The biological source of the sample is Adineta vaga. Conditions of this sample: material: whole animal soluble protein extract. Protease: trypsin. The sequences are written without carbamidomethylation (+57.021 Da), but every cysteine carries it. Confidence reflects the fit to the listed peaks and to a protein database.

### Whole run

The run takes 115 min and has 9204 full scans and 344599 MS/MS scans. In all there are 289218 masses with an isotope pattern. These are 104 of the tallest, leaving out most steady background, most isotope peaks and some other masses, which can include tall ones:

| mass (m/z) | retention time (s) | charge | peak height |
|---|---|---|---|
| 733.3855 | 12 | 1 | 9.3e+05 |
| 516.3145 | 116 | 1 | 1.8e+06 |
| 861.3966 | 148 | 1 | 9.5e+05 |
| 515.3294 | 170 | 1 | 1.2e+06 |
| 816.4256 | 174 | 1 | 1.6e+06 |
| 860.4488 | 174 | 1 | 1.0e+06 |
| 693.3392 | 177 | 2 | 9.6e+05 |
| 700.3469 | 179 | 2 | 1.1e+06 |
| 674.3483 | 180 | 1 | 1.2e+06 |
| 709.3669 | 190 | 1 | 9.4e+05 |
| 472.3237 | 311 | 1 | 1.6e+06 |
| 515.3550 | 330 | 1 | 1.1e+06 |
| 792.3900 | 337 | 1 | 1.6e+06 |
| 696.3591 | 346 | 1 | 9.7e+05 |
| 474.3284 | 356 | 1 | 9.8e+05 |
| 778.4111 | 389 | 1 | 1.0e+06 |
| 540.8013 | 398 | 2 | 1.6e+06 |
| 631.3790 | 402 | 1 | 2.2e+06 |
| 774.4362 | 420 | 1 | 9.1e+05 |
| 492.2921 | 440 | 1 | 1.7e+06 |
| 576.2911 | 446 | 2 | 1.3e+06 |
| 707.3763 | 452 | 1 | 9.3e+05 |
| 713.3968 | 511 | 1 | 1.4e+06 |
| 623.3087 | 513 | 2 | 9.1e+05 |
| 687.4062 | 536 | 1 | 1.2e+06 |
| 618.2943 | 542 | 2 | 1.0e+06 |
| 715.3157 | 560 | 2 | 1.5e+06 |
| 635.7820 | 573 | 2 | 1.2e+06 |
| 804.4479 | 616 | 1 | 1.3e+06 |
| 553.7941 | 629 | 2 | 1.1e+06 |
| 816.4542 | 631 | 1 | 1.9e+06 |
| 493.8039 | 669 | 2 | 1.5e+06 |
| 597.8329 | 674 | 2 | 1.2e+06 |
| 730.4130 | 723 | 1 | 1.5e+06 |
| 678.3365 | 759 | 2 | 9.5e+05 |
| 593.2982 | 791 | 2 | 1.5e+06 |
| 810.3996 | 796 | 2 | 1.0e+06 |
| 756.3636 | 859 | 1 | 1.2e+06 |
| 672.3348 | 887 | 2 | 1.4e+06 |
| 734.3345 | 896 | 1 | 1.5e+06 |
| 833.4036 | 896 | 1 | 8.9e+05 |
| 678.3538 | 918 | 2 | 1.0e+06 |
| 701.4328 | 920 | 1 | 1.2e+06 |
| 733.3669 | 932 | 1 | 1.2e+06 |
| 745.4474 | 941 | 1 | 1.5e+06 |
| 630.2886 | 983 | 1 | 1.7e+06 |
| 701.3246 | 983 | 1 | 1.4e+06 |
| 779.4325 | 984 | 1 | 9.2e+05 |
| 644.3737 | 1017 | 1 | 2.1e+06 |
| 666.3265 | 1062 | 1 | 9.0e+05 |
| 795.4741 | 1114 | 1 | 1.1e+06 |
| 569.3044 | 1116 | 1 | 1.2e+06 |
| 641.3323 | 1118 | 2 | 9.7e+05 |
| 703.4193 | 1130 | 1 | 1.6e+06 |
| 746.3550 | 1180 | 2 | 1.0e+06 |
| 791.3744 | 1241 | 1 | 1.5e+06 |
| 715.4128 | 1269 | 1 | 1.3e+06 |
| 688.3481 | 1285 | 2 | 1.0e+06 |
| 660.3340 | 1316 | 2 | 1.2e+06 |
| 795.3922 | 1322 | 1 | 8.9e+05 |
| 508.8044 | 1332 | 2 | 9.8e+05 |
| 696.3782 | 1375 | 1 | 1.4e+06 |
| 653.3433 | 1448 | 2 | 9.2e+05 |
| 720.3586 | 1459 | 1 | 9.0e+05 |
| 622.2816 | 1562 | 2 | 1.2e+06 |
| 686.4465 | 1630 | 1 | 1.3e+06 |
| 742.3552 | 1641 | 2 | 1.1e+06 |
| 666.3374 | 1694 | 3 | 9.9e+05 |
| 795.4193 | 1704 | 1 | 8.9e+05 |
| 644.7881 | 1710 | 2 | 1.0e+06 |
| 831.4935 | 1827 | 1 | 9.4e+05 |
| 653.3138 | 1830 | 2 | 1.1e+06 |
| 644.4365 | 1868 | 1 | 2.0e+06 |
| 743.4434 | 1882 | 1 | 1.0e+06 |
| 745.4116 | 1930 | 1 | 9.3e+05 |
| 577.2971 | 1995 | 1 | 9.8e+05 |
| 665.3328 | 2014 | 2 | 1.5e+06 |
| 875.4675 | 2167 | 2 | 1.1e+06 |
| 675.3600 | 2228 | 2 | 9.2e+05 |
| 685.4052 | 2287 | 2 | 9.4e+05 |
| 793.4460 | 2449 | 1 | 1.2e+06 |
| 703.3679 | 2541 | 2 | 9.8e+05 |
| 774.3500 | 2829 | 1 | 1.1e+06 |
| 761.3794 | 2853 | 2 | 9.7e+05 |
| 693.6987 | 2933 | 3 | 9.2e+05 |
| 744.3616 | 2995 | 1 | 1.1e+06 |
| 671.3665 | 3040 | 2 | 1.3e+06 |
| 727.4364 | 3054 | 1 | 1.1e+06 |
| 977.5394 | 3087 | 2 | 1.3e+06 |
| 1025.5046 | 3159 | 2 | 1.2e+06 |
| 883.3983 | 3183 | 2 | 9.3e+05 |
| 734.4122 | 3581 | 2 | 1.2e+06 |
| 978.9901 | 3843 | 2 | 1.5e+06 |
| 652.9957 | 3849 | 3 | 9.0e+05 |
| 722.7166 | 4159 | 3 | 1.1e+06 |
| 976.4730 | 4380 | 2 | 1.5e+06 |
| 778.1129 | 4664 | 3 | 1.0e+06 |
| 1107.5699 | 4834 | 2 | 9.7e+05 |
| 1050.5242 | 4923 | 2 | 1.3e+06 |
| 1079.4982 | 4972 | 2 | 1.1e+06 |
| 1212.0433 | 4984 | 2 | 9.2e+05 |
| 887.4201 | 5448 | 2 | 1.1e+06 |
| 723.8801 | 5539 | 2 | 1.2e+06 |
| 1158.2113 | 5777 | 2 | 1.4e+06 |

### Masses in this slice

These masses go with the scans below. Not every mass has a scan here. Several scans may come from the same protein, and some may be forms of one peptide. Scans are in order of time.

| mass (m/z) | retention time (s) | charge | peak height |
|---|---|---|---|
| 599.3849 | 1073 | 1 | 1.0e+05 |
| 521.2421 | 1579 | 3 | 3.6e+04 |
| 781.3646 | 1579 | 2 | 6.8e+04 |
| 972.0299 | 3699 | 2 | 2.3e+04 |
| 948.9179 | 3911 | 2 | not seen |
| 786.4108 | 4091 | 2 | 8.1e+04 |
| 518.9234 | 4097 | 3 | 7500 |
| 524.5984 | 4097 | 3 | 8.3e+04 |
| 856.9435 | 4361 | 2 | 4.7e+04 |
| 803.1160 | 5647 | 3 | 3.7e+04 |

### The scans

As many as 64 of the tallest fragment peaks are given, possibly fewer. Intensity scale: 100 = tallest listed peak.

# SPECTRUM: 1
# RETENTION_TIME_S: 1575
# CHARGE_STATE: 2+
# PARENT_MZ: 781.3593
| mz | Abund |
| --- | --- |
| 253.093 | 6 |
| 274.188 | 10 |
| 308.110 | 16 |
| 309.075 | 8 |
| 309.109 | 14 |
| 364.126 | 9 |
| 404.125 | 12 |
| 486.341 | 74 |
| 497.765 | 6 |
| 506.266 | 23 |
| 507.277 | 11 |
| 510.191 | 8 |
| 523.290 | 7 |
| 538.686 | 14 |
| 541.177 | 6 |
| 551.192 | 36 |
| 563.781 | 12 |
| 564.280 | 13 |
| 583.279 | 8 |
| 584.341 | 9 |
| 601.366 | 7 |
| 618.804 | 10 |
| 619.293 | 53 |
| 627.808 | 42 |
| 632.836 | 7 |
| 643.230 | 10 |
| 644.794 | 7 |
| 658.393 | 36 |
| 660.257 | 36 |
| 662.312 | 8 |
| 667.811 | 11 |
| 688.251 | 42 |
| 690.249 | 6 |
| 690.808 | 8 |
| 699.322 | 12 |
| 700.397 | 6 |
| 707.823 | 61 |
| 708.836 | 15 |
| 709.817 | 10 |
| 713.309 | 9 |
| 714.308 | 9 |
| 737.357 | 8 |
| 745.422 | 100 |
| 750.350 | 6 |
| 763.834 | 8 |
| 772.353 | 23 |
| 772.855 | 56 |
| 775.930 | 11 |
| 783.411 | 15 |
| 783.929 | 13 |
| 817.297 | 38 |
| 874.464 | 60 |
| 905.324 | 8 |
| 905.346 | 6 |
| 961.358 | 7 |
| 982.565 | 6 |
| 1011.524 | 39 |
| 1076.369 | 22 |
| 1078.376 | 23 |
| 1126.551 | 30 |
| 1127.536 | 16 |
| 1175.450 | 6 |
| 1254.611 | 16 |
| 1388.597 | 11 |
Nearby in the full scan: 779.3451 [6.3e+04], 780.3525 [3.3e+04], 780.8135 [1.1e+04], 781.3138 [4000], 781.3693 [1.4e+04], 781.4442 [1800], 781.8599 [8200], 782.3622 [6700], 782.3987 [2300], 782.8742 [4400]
Fragment assignments:
ion	m/z
y2	274.188
y4	486.341
y5	601.366
y6	658.393
y7	745.422
y8	874.464
y9	1011.524
y9 2+	506.266
y10	1126.551
y10 2+	563.781
y11	1254.611
y11 2+	627.808
y12 2+	707.823
b2	308.110
b4	551.192
b5	688.251
b6	817.297
b8	961.358
b9	1076.369
b9 2+	538.686
b10	1175.450
y5-NH3	584.341
y11-H2O 2+	618.804
y11-NH3 2+	619.293
a5	660.257
p-H2O 2+	772.353
p-NH3 2+	772.855
int DH	253.093
int CQD	404.125
y10 2+ isotope	564.280
First choice: FCQDHESGDVLVR
How sure: very strong

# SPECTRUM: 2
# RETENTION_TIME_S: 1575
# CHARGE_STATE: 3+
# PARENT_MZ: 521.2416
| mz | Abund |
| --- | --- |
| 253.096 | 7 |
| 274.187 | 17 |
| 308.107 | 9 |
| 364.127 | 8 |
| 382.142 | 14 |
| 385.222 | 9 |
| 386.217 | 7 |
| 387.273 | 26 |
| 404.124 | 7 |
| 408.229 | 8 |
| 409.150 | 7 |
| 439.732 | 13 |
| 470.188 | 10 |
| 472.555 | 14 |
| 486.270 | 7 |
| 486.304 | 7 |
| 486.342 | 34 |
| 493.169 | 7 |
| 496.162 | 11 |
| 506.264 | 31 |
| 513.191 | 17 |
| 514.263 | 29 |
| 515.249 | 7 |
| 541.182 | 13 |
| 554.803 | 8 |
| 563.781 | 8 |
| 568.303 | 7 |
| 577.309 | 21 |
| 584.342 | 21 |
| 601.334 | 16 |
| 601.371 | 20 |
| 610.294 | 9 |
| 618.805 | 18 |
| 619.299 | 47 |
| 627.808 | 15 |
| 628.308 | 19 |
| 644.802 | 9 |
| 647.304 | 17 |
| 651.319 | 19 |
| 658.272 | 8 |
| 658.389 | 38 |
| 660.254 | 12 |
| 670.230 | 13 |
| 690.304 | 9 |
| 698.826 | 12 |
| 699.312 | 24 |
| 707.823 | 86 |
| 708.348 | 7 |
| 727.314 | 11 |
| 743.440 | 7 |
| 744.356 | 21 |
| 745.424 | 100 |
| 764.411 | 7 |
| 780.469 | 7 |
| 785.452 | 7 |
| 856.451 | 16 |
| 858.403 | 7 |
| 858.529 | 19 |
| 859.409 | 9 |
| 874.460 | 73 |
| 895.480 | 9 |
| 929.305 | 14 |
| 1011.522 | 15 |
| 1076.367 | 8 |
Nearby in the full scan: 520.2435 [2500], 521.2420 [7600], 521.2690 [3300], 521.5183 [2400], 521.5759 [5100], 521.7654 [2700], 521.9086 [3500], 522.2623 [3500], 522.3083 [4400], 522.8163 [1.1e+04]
Same neutral mass as scan 1, at another charge and at about the same time. The peaks in common include that scan's y6, y7, y8, y9, y9 2+, y10 2+, y11 2+ and y12 2+.
Fragment assignments:
ion	m/z
y2	274.187
y3	387.273
y4	486.342
y5	601.371
y6	658.389
y7	745.424
y8	874.460
y9	1011.522
y9 2+	506.264
y10 2+	563.781
y11 2+	627.808
y12 2+	707.823
b2	308.107
b6 2+	409.150
b9	1076.367
y5-NH3	584.342
y8-H2O	856.451
y11-H2O 2+	618.805
y11-NH3 2+	619.299
y12-H2O 2+	698.826
y12-NH3 2+	699.312
b5-H2O	670.230
int CQD	404.124
int CQDH	541.182
y11 2+ isotope	628.308
First choice: FCQDHESGDVLVR
How sure: very strong

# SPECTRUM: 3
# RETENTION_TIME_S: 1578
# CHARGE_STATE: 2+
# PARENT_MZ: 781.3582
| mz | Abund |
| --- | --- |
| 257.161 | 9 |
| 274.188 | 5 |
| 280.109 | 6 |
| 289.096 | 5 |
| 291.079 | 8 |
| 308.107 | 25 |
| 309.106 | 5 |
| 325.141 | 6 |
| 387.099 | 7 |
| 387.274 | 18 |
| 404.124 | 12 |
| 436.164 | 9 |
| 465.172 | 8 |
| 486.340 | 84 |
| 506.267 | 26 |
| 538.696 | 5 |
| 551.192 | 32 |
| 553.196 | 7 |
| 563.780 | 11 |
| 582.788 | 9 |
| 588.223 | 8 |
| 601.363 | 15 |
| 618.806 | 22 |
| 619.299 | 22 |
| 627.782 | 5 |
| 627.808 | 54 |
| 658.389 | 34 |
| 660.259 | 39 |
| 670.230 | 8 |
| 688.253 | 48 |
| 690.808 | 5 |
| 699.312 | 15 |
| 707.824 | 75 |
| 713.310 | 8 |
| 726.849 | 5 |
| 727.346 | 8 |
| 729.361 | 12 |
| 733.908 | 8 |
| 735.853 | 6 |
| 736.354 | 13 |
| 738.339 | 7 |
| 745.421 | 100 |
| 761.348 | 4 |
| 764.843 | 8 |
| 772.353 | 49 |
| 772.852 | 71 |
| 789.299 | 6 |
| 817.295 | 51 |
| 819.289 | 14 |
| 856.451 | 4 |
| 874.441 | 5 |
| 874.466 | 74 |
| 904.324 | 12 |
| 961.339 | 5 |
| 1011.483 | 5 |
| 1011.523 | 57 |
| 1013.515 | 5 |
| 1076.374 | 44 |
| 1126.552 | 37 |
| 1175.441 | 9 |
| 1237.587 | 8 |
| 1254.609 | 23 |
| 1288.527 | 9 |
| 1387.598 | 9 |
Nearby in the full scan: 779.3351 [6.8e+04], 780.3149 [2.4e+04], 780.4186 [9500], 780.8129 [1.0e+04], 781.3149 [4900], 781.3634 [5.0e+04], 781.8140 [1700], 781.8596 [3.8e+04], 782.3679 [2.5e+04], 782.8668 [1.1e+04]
The same neutral mass as scan 2, in a different charge state and at about the same time. The peaks in common include scan 2's y6, y7, y8, y9, y9 2+, y10 2+, y11 2+ and y12 2+.
Fragment assignments:
ion	m/z
y2	274.188
y3	387.274
y4	486.340
y5	601.363
y6	658.389
y7	745.421
y8	874.466
y9	1011.523
y9 2+	506.267
y10	1126.552
y10 2+	563.780
y11	1254.609
y11 2+	627.808
y12 2+	707.824
b2	308.107
b3	436.164
b4	551.192
b5	688.253
b6	817.295
b7	904.324
b8	961.339
b9	1076.374
b9 2+	538.696
b10	1175.441
b10 2+	588.223
b11	1288.527
b12	1387.598
y2-NH3	257.161
y8-H2O	856.451
y11-NH3	1237.587
y11-H2O 2+	618.806
y11-NH3 2+	619.299
y12-NH3 2+	699.312
a2	280.109
a5	660.259
a6	789.299
p-H2O 2+	772.353
p-NH3 2+	772.852
int CQ	289.096
int CQD	404.124
First choice: FCQDHESGDVLVR
How sure: very strong

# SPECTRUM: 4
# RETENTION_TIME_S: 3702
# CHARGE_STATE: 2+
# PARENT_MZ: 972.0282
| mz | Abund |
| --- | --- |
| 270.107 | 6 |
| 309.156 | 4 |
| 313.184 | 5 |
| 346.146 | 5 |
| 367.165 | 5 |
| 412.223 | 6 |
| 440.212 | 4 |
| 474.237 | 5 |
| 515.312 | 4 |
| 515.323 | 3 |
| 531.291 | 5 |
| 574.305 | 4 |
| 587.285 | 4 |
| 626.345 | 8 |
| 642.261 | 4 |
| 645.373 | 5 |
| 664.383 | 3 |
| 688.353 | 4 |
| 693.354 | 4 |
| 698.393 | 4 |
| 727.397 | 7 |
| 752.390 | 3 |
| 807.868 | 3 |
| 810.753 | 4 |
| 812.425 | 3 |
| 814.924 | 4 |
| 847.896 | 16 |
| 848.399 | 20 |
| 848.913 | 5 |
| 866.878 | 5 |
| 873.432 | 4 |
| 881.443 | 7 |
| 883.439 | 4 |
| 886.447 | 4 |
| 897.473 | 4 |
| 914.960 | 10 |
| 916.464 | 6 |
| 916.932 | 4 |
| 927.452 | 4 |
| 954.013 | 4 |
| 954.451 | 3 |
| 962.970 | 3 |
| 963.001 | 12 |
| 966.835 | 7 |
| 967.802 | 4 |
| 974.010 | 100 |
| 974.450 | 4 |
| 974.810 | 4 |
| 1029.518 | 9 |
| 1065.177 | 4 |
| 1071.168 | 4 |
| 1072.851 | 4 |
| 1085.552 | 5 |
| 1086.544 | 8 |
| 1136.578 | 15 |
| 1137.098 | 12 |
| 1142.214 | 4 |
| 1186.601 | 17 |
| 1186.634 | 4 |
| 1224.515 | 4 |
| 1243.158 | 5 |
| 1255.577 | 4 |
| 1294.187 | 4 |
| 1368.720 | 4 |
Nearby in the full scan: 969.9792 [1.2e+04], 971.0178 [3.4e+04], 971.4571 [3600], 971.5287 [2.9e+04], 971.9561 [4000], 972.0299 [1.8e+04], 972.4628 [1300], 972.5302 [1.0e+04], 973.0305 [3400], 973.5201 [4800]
Fragment assignments: nothing assigned
First choice: unidentified

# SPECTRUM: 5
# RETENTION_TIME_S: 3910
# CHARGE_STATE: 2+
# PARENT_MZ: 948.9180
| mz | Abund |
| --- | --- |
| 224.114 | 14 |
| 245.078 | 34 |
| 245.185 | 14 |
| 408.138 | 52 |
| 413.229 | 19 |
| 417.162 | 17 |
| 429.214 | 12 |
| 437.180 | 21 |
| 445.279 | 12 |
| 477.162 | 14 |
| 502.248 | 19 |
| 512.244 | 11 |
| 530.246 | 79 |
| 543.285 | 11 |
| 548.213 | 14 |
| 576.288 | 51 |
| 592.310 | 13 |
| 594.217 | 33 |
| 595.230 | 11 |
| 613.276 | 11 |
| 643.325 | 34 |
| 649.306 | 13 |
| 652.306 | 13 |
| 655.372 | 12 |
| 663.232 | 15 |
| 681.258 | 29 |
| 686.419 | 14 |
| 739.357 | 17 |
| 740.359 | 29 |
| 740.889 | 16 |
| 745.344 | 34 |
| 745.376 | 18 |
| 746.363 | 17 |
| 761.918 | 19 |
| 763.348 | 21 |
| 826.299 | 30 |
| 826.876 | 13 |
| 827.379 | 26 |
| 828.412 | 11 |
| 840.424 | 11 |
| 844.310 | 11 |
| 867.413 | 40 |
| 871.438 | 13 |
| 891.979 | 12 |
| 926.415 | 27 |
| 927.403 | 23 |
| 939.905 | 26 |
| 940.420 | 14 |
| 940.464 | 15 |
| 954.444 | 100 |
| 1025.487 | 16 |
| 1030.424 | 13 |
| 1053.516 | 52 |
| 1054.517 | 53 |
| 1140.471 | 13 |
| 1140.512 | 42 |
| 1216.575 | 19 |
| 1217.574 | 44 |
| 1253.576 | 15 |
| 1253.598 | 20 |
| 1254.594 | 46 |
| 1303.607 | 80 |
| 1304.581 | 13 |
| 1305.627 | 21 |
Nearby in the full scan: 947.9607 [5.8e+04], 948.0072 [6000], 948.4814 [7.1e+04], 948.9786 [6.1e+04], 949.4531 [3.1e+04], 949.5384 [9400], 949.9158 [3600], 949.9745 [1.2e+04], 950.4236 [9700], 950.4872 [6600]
Fragment assignments:
ion	m/z
y3	413.229
y4	576.288
y5	739.357
y6	867.413
y7	954.444
y8	1053.516
y9	1216.575
y10	1303.607
y10 2+	652.306
y11 2+	745.344
y12 2+	826.876
b2	245.078
b3	408.138
b4	594.217
b5	681.258
b6	844.310
b8	1030.424
b5-H2O	663.232
b6-H2O	826.299
b9-H2O	1140.471
p-H2O 2+	939.905
int YWS	437.180
y8 isotope	1054.517
First choice: DEYWSYVSQYYHTR
How sure: very strong

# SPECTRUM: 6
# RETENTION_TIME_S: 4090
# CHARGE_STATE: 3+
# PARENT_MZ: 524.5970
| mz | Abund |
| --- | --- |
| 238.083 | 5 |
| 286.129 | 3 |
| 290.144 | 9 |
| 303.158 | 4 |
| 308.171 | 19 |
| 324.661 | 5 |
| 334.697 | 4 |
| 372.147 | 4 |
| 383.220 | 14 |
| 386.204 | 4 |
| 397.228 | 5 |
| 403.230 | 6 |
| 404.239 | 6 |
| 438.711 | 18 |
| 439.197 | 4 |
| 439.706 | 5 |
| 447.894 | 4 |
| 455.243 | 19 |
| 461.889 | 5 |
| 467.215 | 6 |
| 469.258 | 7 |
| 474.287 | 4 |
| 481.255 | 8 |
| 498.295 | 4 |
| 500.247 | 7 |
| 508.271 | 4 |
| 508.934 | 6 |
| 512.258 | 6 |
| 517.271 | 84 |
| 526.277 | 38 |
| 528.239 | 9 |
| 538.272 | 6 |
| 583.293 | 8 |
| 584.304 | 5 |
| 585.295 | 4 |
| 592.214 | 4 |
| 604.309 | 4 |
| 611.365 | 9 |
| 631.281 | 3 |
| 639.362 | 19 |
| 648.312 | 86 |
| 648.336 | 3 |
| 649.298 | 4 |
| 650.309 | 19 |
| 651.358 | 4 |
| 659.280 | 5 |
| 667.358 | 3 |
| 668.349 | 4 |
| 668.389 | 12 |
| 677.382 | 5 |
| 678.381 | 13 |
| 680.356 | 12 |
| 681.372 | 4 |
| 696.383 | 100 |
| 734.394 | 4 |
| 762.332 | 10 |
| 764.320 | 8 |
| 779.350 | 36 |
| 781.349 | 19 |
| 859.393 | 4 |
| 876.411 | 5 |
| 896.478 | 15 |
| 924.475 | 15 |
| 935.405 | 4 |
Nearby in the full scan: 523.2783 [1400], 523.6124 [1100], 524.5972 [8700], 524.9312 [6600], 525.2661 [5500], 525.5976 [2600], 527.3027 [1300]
Fragment assignments:
ion	m/z
y2	290.144
y3	403.230
y4	517.271
y5	648.312
y5 2+	324.661
y6	779.350
y7	876.411
y7 2+	438.711
y8 2+	467.215
b3	308.171
b4	455.243
b5	526.277
b6	639.362
b7	696.383
b8 2+	397.228
b9	924.475
b11 2+	585.295
y3-NH3	386.204
y4-NH3	500.247
y5-NH3	631.281
y6-NH3	762.332
y7-NH3	859.393
b5-H2O	508.271
b7-H2O	678.381
a6	611.365
a7	668.389
a9	896.478
int IHFA	469.258
First choice: GIHFALGPMMNIDR
How sure: very strong

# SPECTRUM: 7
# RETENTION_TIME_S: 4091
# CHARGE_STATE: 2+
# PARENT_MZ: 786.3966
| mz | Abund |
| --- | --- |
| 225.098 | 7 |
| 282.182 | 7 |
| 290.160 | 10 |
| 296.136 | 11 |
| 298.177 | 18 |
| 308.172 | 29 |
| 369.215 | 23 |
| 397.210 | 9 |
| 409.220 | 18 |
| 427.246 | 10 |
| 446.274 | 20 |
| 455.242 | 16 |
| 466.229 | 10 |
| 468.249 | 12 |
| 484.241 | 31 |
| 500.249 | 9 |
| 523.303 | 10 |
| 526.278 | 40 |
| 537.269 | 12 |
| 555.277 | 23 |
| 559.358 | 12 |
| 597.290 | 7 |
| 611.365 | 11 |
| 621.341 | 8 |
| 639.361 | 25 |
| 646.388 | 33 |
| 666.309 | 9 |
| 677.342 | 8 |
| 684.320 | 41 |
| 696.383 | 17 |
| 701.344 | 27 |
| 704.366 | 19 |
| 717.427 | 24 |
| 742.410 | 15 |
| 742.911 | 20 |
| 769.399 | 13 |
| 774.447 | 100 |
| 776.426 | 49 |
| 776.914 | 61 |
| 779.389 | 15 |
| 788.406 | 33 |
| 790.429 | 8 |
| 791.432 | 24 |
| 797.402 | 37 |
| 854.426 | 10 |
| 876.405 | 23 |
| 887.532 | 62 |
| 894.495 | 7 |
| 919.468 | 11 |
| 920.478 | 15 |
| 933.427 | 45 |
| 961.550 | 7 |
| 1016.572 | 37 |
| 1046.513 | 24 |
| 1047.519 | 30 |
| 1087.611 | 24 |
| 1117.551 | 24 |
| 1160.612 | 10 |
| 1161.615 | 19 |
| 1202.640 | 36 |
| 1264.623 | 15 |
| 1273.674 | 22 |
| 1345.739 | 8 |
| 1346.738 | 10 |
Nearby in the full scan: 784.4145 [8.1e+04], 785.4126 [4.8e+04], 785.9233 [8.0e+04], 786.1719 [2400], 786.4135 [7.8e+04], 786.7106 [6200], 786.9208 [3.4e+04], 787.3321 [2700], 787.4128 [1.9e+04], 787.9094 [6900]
Same neutral mass as scan 6, in a different charge state and at about the same time. Recurring here: that scan's b3, b4, b5, b6, b7 and y7.
Fragment assignments:
ion	m/z
y7	876.405
y8	933.427
y9	1046.513
y10	1117.551
y11	1264.623
y12 2+	701.344
b3	308.172
b4	455.242
b5	526.278
b6	639.361
b7	696.383
y4-NH3	500.249
b3-H2O	290.160
a4	427.246
a6	611.365
y9 isotope	1047.519
First choice: GIHFALGPMMNIDR
How sure: strong

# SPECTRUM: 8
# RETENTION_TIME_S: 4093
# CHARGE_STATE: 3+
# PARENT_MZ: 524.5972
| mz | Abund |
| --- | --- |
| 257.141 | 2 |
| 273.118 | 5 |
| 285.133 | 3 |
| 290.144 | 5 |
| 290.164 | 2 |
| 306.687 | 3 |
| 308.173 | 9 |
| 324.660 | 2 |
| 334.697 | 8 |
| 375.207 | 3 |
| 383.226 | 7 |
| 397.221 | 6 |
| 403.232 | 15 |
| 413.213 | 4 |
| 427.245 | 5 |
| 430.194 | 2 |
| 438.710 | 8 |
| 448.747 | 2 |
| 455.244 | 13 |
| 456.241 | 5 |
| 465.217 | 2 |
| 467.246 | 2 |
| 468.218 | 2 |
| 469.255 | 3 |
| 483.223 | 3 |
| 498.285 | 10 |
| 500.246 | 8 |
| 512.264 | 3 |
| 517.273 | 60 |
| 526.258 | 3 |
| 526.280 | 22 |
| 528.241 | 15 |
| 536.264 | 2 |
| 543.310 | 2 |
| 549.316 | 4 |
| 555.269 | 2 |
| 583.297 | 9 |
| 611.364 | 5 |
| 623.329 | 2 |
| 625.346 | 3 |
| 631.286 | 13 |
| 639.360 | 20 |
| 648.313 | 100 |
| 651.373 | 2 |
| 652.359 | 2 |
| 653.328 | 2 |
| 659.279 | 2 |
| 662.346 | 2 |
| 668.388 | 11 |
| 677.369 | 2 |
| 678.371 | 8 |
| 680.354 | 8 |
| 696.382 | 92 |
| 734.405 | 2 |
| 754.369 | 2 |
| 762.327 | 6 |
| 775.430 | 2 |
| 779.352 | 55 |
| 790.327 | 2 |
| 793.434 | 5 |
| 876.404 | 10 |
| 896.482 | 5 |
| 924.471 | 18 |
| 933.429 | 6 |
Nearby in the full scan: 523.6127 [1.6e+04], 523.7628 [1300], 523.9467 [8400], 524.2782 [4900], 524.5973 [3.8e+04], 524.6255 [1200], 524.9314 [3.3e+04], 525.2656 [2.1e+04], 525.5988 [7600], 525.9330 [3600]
The same precursor as scan 6 and at about the same time. Recurring here: that scan's y2, y3, y4, y5, y5 2+, y6, y7 and y7 2+.
Fragment assignments:
ion	m/z
y2	290.144
y3	403.232
y4	517.273
y5	648.313
y5 2+	324.660
y6	779.352
y7	876.404
y7 2+	438.710
y8	933.429
b3	308.173
b4	455.244
b5	526.280
b6	639.360
b7	696.382
b8	793.434
b8 2+	397.221
b9	924.471
y2-NH3	273.118
y4-NH3	500.246
y5-NH3	631.286
y6-NH3	762.327
y7-NH3 2+	430.194
b3-H2O	290.164
b7-H2O	678.371
b8-H2O	775.430
a4	427.245
a5	498.285
a6	611.364
a7	668.388
a9	896.482
int HF-CO	257.141
int HF	285.133
int IHFA	469.255
First choice: GIHFALGPMMNIDR
How sure: very strong

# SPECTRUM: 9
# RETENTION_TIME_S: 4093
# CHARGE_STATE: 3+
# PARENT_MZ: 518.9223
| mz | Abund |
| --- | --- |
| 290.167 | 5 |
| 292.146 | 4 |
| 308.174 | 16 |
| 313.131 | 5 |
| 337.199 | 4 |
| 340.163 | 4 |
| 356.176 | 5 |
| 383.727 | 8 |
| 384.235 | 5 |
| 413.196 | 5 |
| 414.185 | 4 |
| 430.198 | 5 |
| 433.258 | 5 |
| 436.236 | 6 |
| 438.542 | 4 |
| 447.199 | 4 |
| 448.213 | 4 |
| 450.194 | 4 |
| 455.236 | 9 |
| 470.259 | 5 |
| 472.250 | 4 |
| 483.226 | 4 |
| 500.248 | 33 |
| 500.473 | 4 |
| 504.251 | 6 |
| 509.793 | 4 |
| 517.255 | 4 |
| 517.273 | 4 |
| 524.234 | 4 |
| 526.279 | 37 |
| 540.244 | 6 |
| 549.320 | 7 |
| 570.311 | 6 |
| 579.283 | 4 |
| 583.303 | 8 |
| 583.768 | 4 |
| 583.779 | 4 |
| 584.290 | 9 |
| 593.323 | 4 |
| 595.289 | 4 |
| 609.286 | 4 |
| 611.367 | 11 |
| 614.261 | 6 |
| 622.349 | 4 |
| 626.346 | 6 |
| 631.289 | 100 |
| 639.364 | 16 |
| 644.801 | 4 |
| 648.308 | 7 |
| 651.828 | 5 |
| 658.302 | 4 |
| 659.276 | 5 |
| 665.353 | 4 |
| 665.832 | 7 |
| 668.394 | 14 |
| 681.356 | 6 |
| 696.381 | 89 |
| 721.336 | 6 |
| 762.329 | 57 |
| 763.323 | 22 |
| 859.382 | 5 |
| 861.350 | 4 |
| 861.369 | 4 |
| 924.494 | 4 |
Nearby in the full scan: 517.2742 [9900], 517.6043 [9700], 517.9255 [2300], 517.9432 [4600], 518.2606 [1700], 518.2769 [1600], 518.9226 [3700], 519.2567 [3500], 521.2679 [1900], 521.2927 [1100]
Fragment assignments: nothing assigned
First choice: none found

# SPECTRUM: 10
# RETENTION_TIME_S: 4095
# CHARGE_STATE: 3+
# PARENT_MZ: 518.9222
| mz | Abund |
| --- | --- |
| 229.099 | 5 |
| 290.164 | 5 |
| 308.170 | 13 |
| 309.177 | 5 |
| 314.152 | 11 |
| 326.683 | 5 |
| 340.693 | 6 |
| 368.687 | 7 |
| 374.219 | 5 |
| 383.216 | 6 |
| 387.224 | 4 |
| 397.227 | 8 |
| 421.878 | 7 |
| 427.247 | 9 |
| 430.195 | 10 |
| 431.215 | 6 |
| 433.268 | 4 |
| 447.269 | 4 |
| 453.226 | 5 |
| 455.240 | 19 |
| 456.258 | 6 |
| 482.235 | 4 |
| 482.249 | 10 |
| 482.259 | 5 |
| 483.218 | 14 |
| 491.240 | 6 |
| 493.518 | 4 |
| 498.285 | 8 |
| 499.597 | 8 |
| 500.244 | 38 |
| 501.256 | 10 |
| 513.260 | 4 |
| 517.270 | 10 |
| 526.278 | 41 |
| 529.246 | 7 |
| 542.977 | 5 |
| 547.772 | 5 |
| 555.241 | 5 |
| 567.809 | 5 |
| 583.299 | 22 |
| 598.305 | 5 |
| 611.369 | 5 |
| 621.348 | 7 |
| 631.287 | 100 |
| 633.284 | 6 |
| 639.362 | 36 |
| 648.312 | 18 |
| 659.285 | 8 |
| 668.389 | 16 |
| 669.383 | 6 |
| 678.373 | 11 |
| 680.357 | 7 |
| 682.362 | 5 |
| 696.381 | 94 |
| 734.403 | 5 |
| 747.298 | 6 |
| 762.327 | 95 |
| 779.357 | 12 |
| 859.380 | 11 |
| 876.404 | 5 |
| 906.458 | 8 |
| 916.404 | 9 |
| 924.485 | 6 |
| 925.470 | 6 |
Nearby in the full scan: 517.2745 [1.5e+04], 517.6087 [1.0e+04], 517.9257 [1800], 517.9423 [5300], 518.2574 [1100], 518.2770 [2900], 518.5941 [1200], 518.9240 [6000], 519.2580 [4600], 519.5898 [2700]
Compared with scan 6, this peptide measures about 17.02 Da lighter. Shared peaks include that scan's b3, b4, b5, b6, b7, b8 2+ and b9. Shifted by that mass, divided by the ion's charge: that scan's y4 to 500.244, y5 to 631.287, y6 to 762.327, y7 to 859.380, y7 2+ to 430.195.
Fragment assignments:
ion	m/z
y4	500.244
y5	631.287
y6	762.327
y7	859.380
y7 2+	430.195
y8	916.404
b3	308.170
b4	455.240
b5	526.278
b6	639.362
b7	696.381
b8 2+	397.227
b9	924.485
y4-H2O	482.235
y4-NH3	483.218
b3-H2O	290.164
b6-H2O	621.348
b7-H2O	678.373
b9-H2O	906.458
a4	427.247
a5	498.285
a6	611.369
a7	668.389
int PM	229.099
First choice: GIHFALGPMMN[Ammonia-loss]IDR
How sure: moderate

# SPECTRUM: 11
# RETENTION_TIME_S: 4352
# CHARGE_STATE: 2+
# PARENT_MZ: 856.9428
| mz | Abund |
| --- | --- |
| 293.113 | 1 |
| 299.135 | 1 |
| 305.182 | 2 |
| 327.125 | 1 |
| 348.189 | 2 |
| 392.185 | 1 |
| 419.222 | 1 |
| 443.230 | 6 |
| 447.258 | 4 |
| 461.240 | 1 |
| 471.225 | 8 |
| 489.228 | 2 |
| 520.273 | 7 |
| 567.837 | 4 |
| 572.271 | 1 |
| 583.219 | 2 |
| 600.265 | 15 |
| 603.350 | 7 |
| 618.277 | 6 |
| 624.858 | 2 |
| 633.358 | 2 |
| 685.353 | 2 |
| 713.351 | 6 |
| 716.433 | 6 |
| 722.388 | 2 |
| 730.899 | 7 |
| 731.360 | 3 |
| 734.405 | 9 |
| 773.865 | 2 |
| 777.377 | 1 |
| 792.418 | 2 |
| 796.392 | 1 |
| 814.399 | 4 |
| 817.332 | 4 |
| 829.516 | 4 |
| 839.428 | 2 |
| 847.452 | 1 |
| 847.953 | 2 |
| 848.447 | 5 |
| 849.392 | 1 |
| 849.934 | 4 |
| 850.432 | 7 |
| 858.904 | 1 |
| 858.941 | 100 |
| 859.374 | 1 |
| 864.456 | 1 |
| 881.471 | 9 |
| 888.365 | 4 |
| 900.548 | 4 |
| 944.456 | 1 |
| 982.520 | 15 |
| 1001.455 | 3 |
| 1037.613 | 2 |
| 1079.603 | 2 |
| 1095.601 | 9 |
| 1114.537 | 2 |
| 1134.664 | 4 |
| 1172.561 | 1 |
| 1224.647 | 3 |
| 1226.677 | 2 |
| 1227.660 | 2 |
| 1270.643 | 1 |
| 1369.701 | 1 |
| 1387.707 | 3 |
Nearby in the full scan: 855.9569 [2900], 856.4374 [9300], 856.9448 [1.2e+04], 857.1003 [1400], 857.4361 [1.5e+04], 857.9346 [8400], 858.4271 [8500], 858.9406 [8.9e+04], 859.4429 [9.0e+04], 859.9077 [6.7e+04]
Fragment assignments:
ion	m/z
y3	305.182
y4	419.222
y5	520.273
y6	633.358
y7	734.405
y8	881.471
y9	982.520
y10	1095.601
y11	1224.647
y12	1387.707
y14 2+	792.418
b4	489.228
b5	618.277
b6	731.360
y12-H2O	1369.701
y12-H2O 2+	685.353
b4-H2O	471.225
b5-H2O	600.265
b6-H2O	713.351
b7-H2O	814.399
a4	461.240
First choice: EPVYEITFTITNTGK
How sure: very strong

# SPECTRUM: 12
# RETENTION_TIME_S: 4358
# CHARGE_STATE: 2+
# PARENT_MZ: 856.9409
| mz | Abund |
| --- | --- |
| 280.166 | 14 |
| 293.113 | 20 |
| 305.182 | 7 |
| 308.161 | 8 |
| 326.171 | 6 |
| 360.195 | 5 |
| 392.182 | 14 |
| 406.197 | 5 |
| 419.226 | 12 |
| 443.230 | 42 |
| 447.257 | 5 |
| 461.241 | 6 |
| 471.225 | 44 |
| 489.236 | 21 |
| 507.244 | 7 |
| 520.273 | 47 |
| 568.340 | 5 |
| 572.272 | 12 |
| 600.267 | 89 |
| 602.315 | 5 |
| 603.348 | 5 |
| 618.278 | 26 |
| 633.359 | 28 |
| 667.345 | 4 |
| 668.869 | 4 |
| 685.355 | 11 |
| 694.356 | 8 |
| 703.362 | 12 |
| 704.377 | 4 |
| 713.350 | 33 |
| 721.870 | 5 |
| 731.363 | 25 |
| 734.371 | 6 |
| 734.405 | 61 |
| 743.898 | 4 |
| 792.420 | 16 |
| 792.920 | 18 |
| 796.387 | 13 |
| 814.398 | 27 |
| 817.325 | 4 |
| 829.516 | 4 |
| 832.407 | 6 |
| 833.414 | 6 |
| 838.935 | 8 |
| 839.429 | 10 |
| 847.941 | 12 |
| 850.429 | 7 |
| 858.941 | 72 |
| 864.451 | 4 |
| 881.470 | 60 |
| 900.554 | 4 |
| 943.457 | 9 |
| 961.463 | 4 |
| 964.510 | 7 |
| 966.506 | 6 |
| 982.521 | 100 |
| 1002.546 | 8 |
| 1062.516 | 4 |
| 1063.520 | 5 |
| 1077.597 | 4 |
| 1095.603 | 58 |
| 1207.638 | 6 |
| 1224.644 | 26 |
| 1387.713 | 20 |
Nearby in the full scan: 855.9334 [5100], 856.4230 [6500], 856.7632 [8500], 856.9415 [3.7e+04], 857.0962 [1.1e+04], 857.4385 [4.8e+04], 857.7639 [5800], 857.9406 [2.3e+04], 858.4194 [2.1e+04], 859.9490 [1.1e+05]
The same precursor as scan 11 and at about the same time. The peaks in common include scan 11's y6, y7, y8, y9, y10, y11, y12 and y14 2+.
Fragment assignments:
ion	m/z
y3	305.182
y4	419.226
y5	520.273
y6	633.359
y7	734.405
y8	881.470
y9	982.521
y10	1095.603
y11	1224.644
y12	1387.713
y12 2+	694.356
y13 2+	743.898
y14 2+	792.420
b3	326.171
b4	489.236
b5	618.278
b6	731.363
b7	832.407
y8-NH3	864.451
y9-H2O	964.510
y10-H2O	1077.597
y12-H2O 2+	685.355
b3-H2O	308.161
b4-H2O	471.225
b5-H2O	600.267
b6-H2O	713.350
b7-H2O	814.398
b8-H2O	961.463
b9-H2O	1062.516
a4	461.241
a6	703.362
p-H2O 2+	847.941
int YE	293.113
int PVY	360.195
int VYE	392.182
int YEI	406.197
int YEIT	507.244
int PVYEI	602.315
y14 2+ isotope	792.920
b7 isotope	833.414
b9-H2O isotope	1063.520
First choice: EPVYEITFTITNTGK
How sure: very strong

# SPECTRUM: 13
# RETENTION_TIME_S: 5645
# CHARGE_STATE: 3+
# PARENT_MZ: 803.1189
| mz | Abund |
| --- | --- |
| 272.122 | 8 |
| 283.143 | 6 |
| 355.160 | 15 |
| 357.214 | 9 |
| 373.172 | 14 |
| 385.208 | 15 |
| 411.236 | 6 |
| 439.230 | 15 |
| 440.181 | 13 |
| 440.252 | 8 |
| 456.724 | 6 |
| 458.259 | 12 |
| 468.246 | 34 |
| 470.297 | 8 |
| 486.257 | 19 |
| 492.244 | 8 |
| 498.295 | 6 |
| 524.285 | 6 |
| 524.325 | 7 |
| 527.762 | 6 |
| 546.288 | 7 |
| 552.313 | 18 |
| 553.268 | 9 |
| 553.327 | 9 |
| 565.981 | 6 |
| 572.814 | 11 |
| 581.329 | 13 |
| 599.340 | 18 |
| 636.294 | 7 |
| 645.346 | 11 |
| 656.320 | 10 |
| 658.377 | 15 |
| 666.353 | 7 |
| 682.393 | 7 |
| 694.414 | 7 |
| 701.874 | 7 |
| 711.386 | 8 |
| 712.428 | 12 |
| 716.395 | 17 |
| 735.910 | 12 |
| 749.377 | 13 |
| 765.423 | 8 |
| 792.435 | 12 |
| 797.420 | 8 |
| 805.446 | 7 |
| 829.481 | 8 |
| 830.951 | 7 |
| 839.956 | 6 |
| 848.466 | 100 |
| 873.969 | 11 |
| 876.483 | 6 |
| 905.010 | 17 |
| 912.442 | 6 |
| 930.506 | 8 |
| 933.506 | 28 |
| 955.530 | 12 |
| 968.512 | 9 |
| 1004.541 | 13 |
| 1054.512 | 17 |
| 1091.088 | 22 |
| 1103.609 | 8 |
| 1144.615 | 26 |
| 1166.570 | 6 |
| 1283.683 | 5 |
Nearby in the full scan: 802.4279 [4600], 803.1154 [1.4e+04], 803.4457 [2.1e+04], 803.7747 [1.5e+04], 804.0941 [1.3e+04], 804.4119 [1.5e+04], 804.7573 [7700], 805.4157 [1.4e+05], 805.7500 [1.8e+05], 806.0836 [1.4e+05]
Fragment assignments: nothing assigned
First choice: none found

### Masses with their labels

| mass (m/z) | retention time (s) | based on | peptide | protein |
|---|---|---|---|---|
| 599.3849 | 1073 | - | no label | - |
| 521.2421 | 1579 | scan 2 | FCQDHESGDVLVR | Guanine nucleotide-binding protein subunit gamma (A0A814GCX0) |
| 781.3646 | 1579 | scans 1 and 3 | FCQDHESGDVLVR | Guanine nucleotide-binding protein subunit gamma (A0A814GCX0) |
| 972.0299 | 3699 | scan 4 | no label | - |
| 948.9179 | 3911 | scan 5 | DEYWSYVSQYYHTR | Guanine nucleotide-binding protein subunit gamma (A0A814GCX0) |
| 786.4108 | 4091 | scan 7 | GIHFALGPMMNIDR | Probable beta-glucosidase G (A0A818L079) |
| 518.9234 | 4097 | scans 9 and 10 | GIHFALGPMMN[Ammonia-loss]IDR (uncertain) | Probable beta-glucosidase G (A0A818L079), if the peptide is right |
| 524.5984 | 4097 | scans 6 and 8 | GIHFALGPMMNIDR | Probable beta-glucosidase G (A0A818L079) |
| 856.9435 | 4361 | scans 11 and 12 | EPVYEITFTITNTGK | Probable beta-glucosidase G (A0A818L079) |
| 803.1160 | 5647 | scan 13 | no label | - |

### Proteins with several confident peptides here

- Scans 1, 2, 3 and 5: 2 peptides of Guanine nucleotide-binding protein subunit gamma (XAT740_LOCUS12825, A0A814GCX0, Adineta ricciae). These scans cover residues 252-265 and 585-597 of its 617 residues.
- Scans 6, 7, 8, 11 and 12: 2 peptides of Probable beta-glucosidase G (JYZ213_LOCUS27688, A0A818L079, Adineta steineri). These scans cover residues 132-145 and 653-667 of its 754 residues. Scan 10 may belong here too.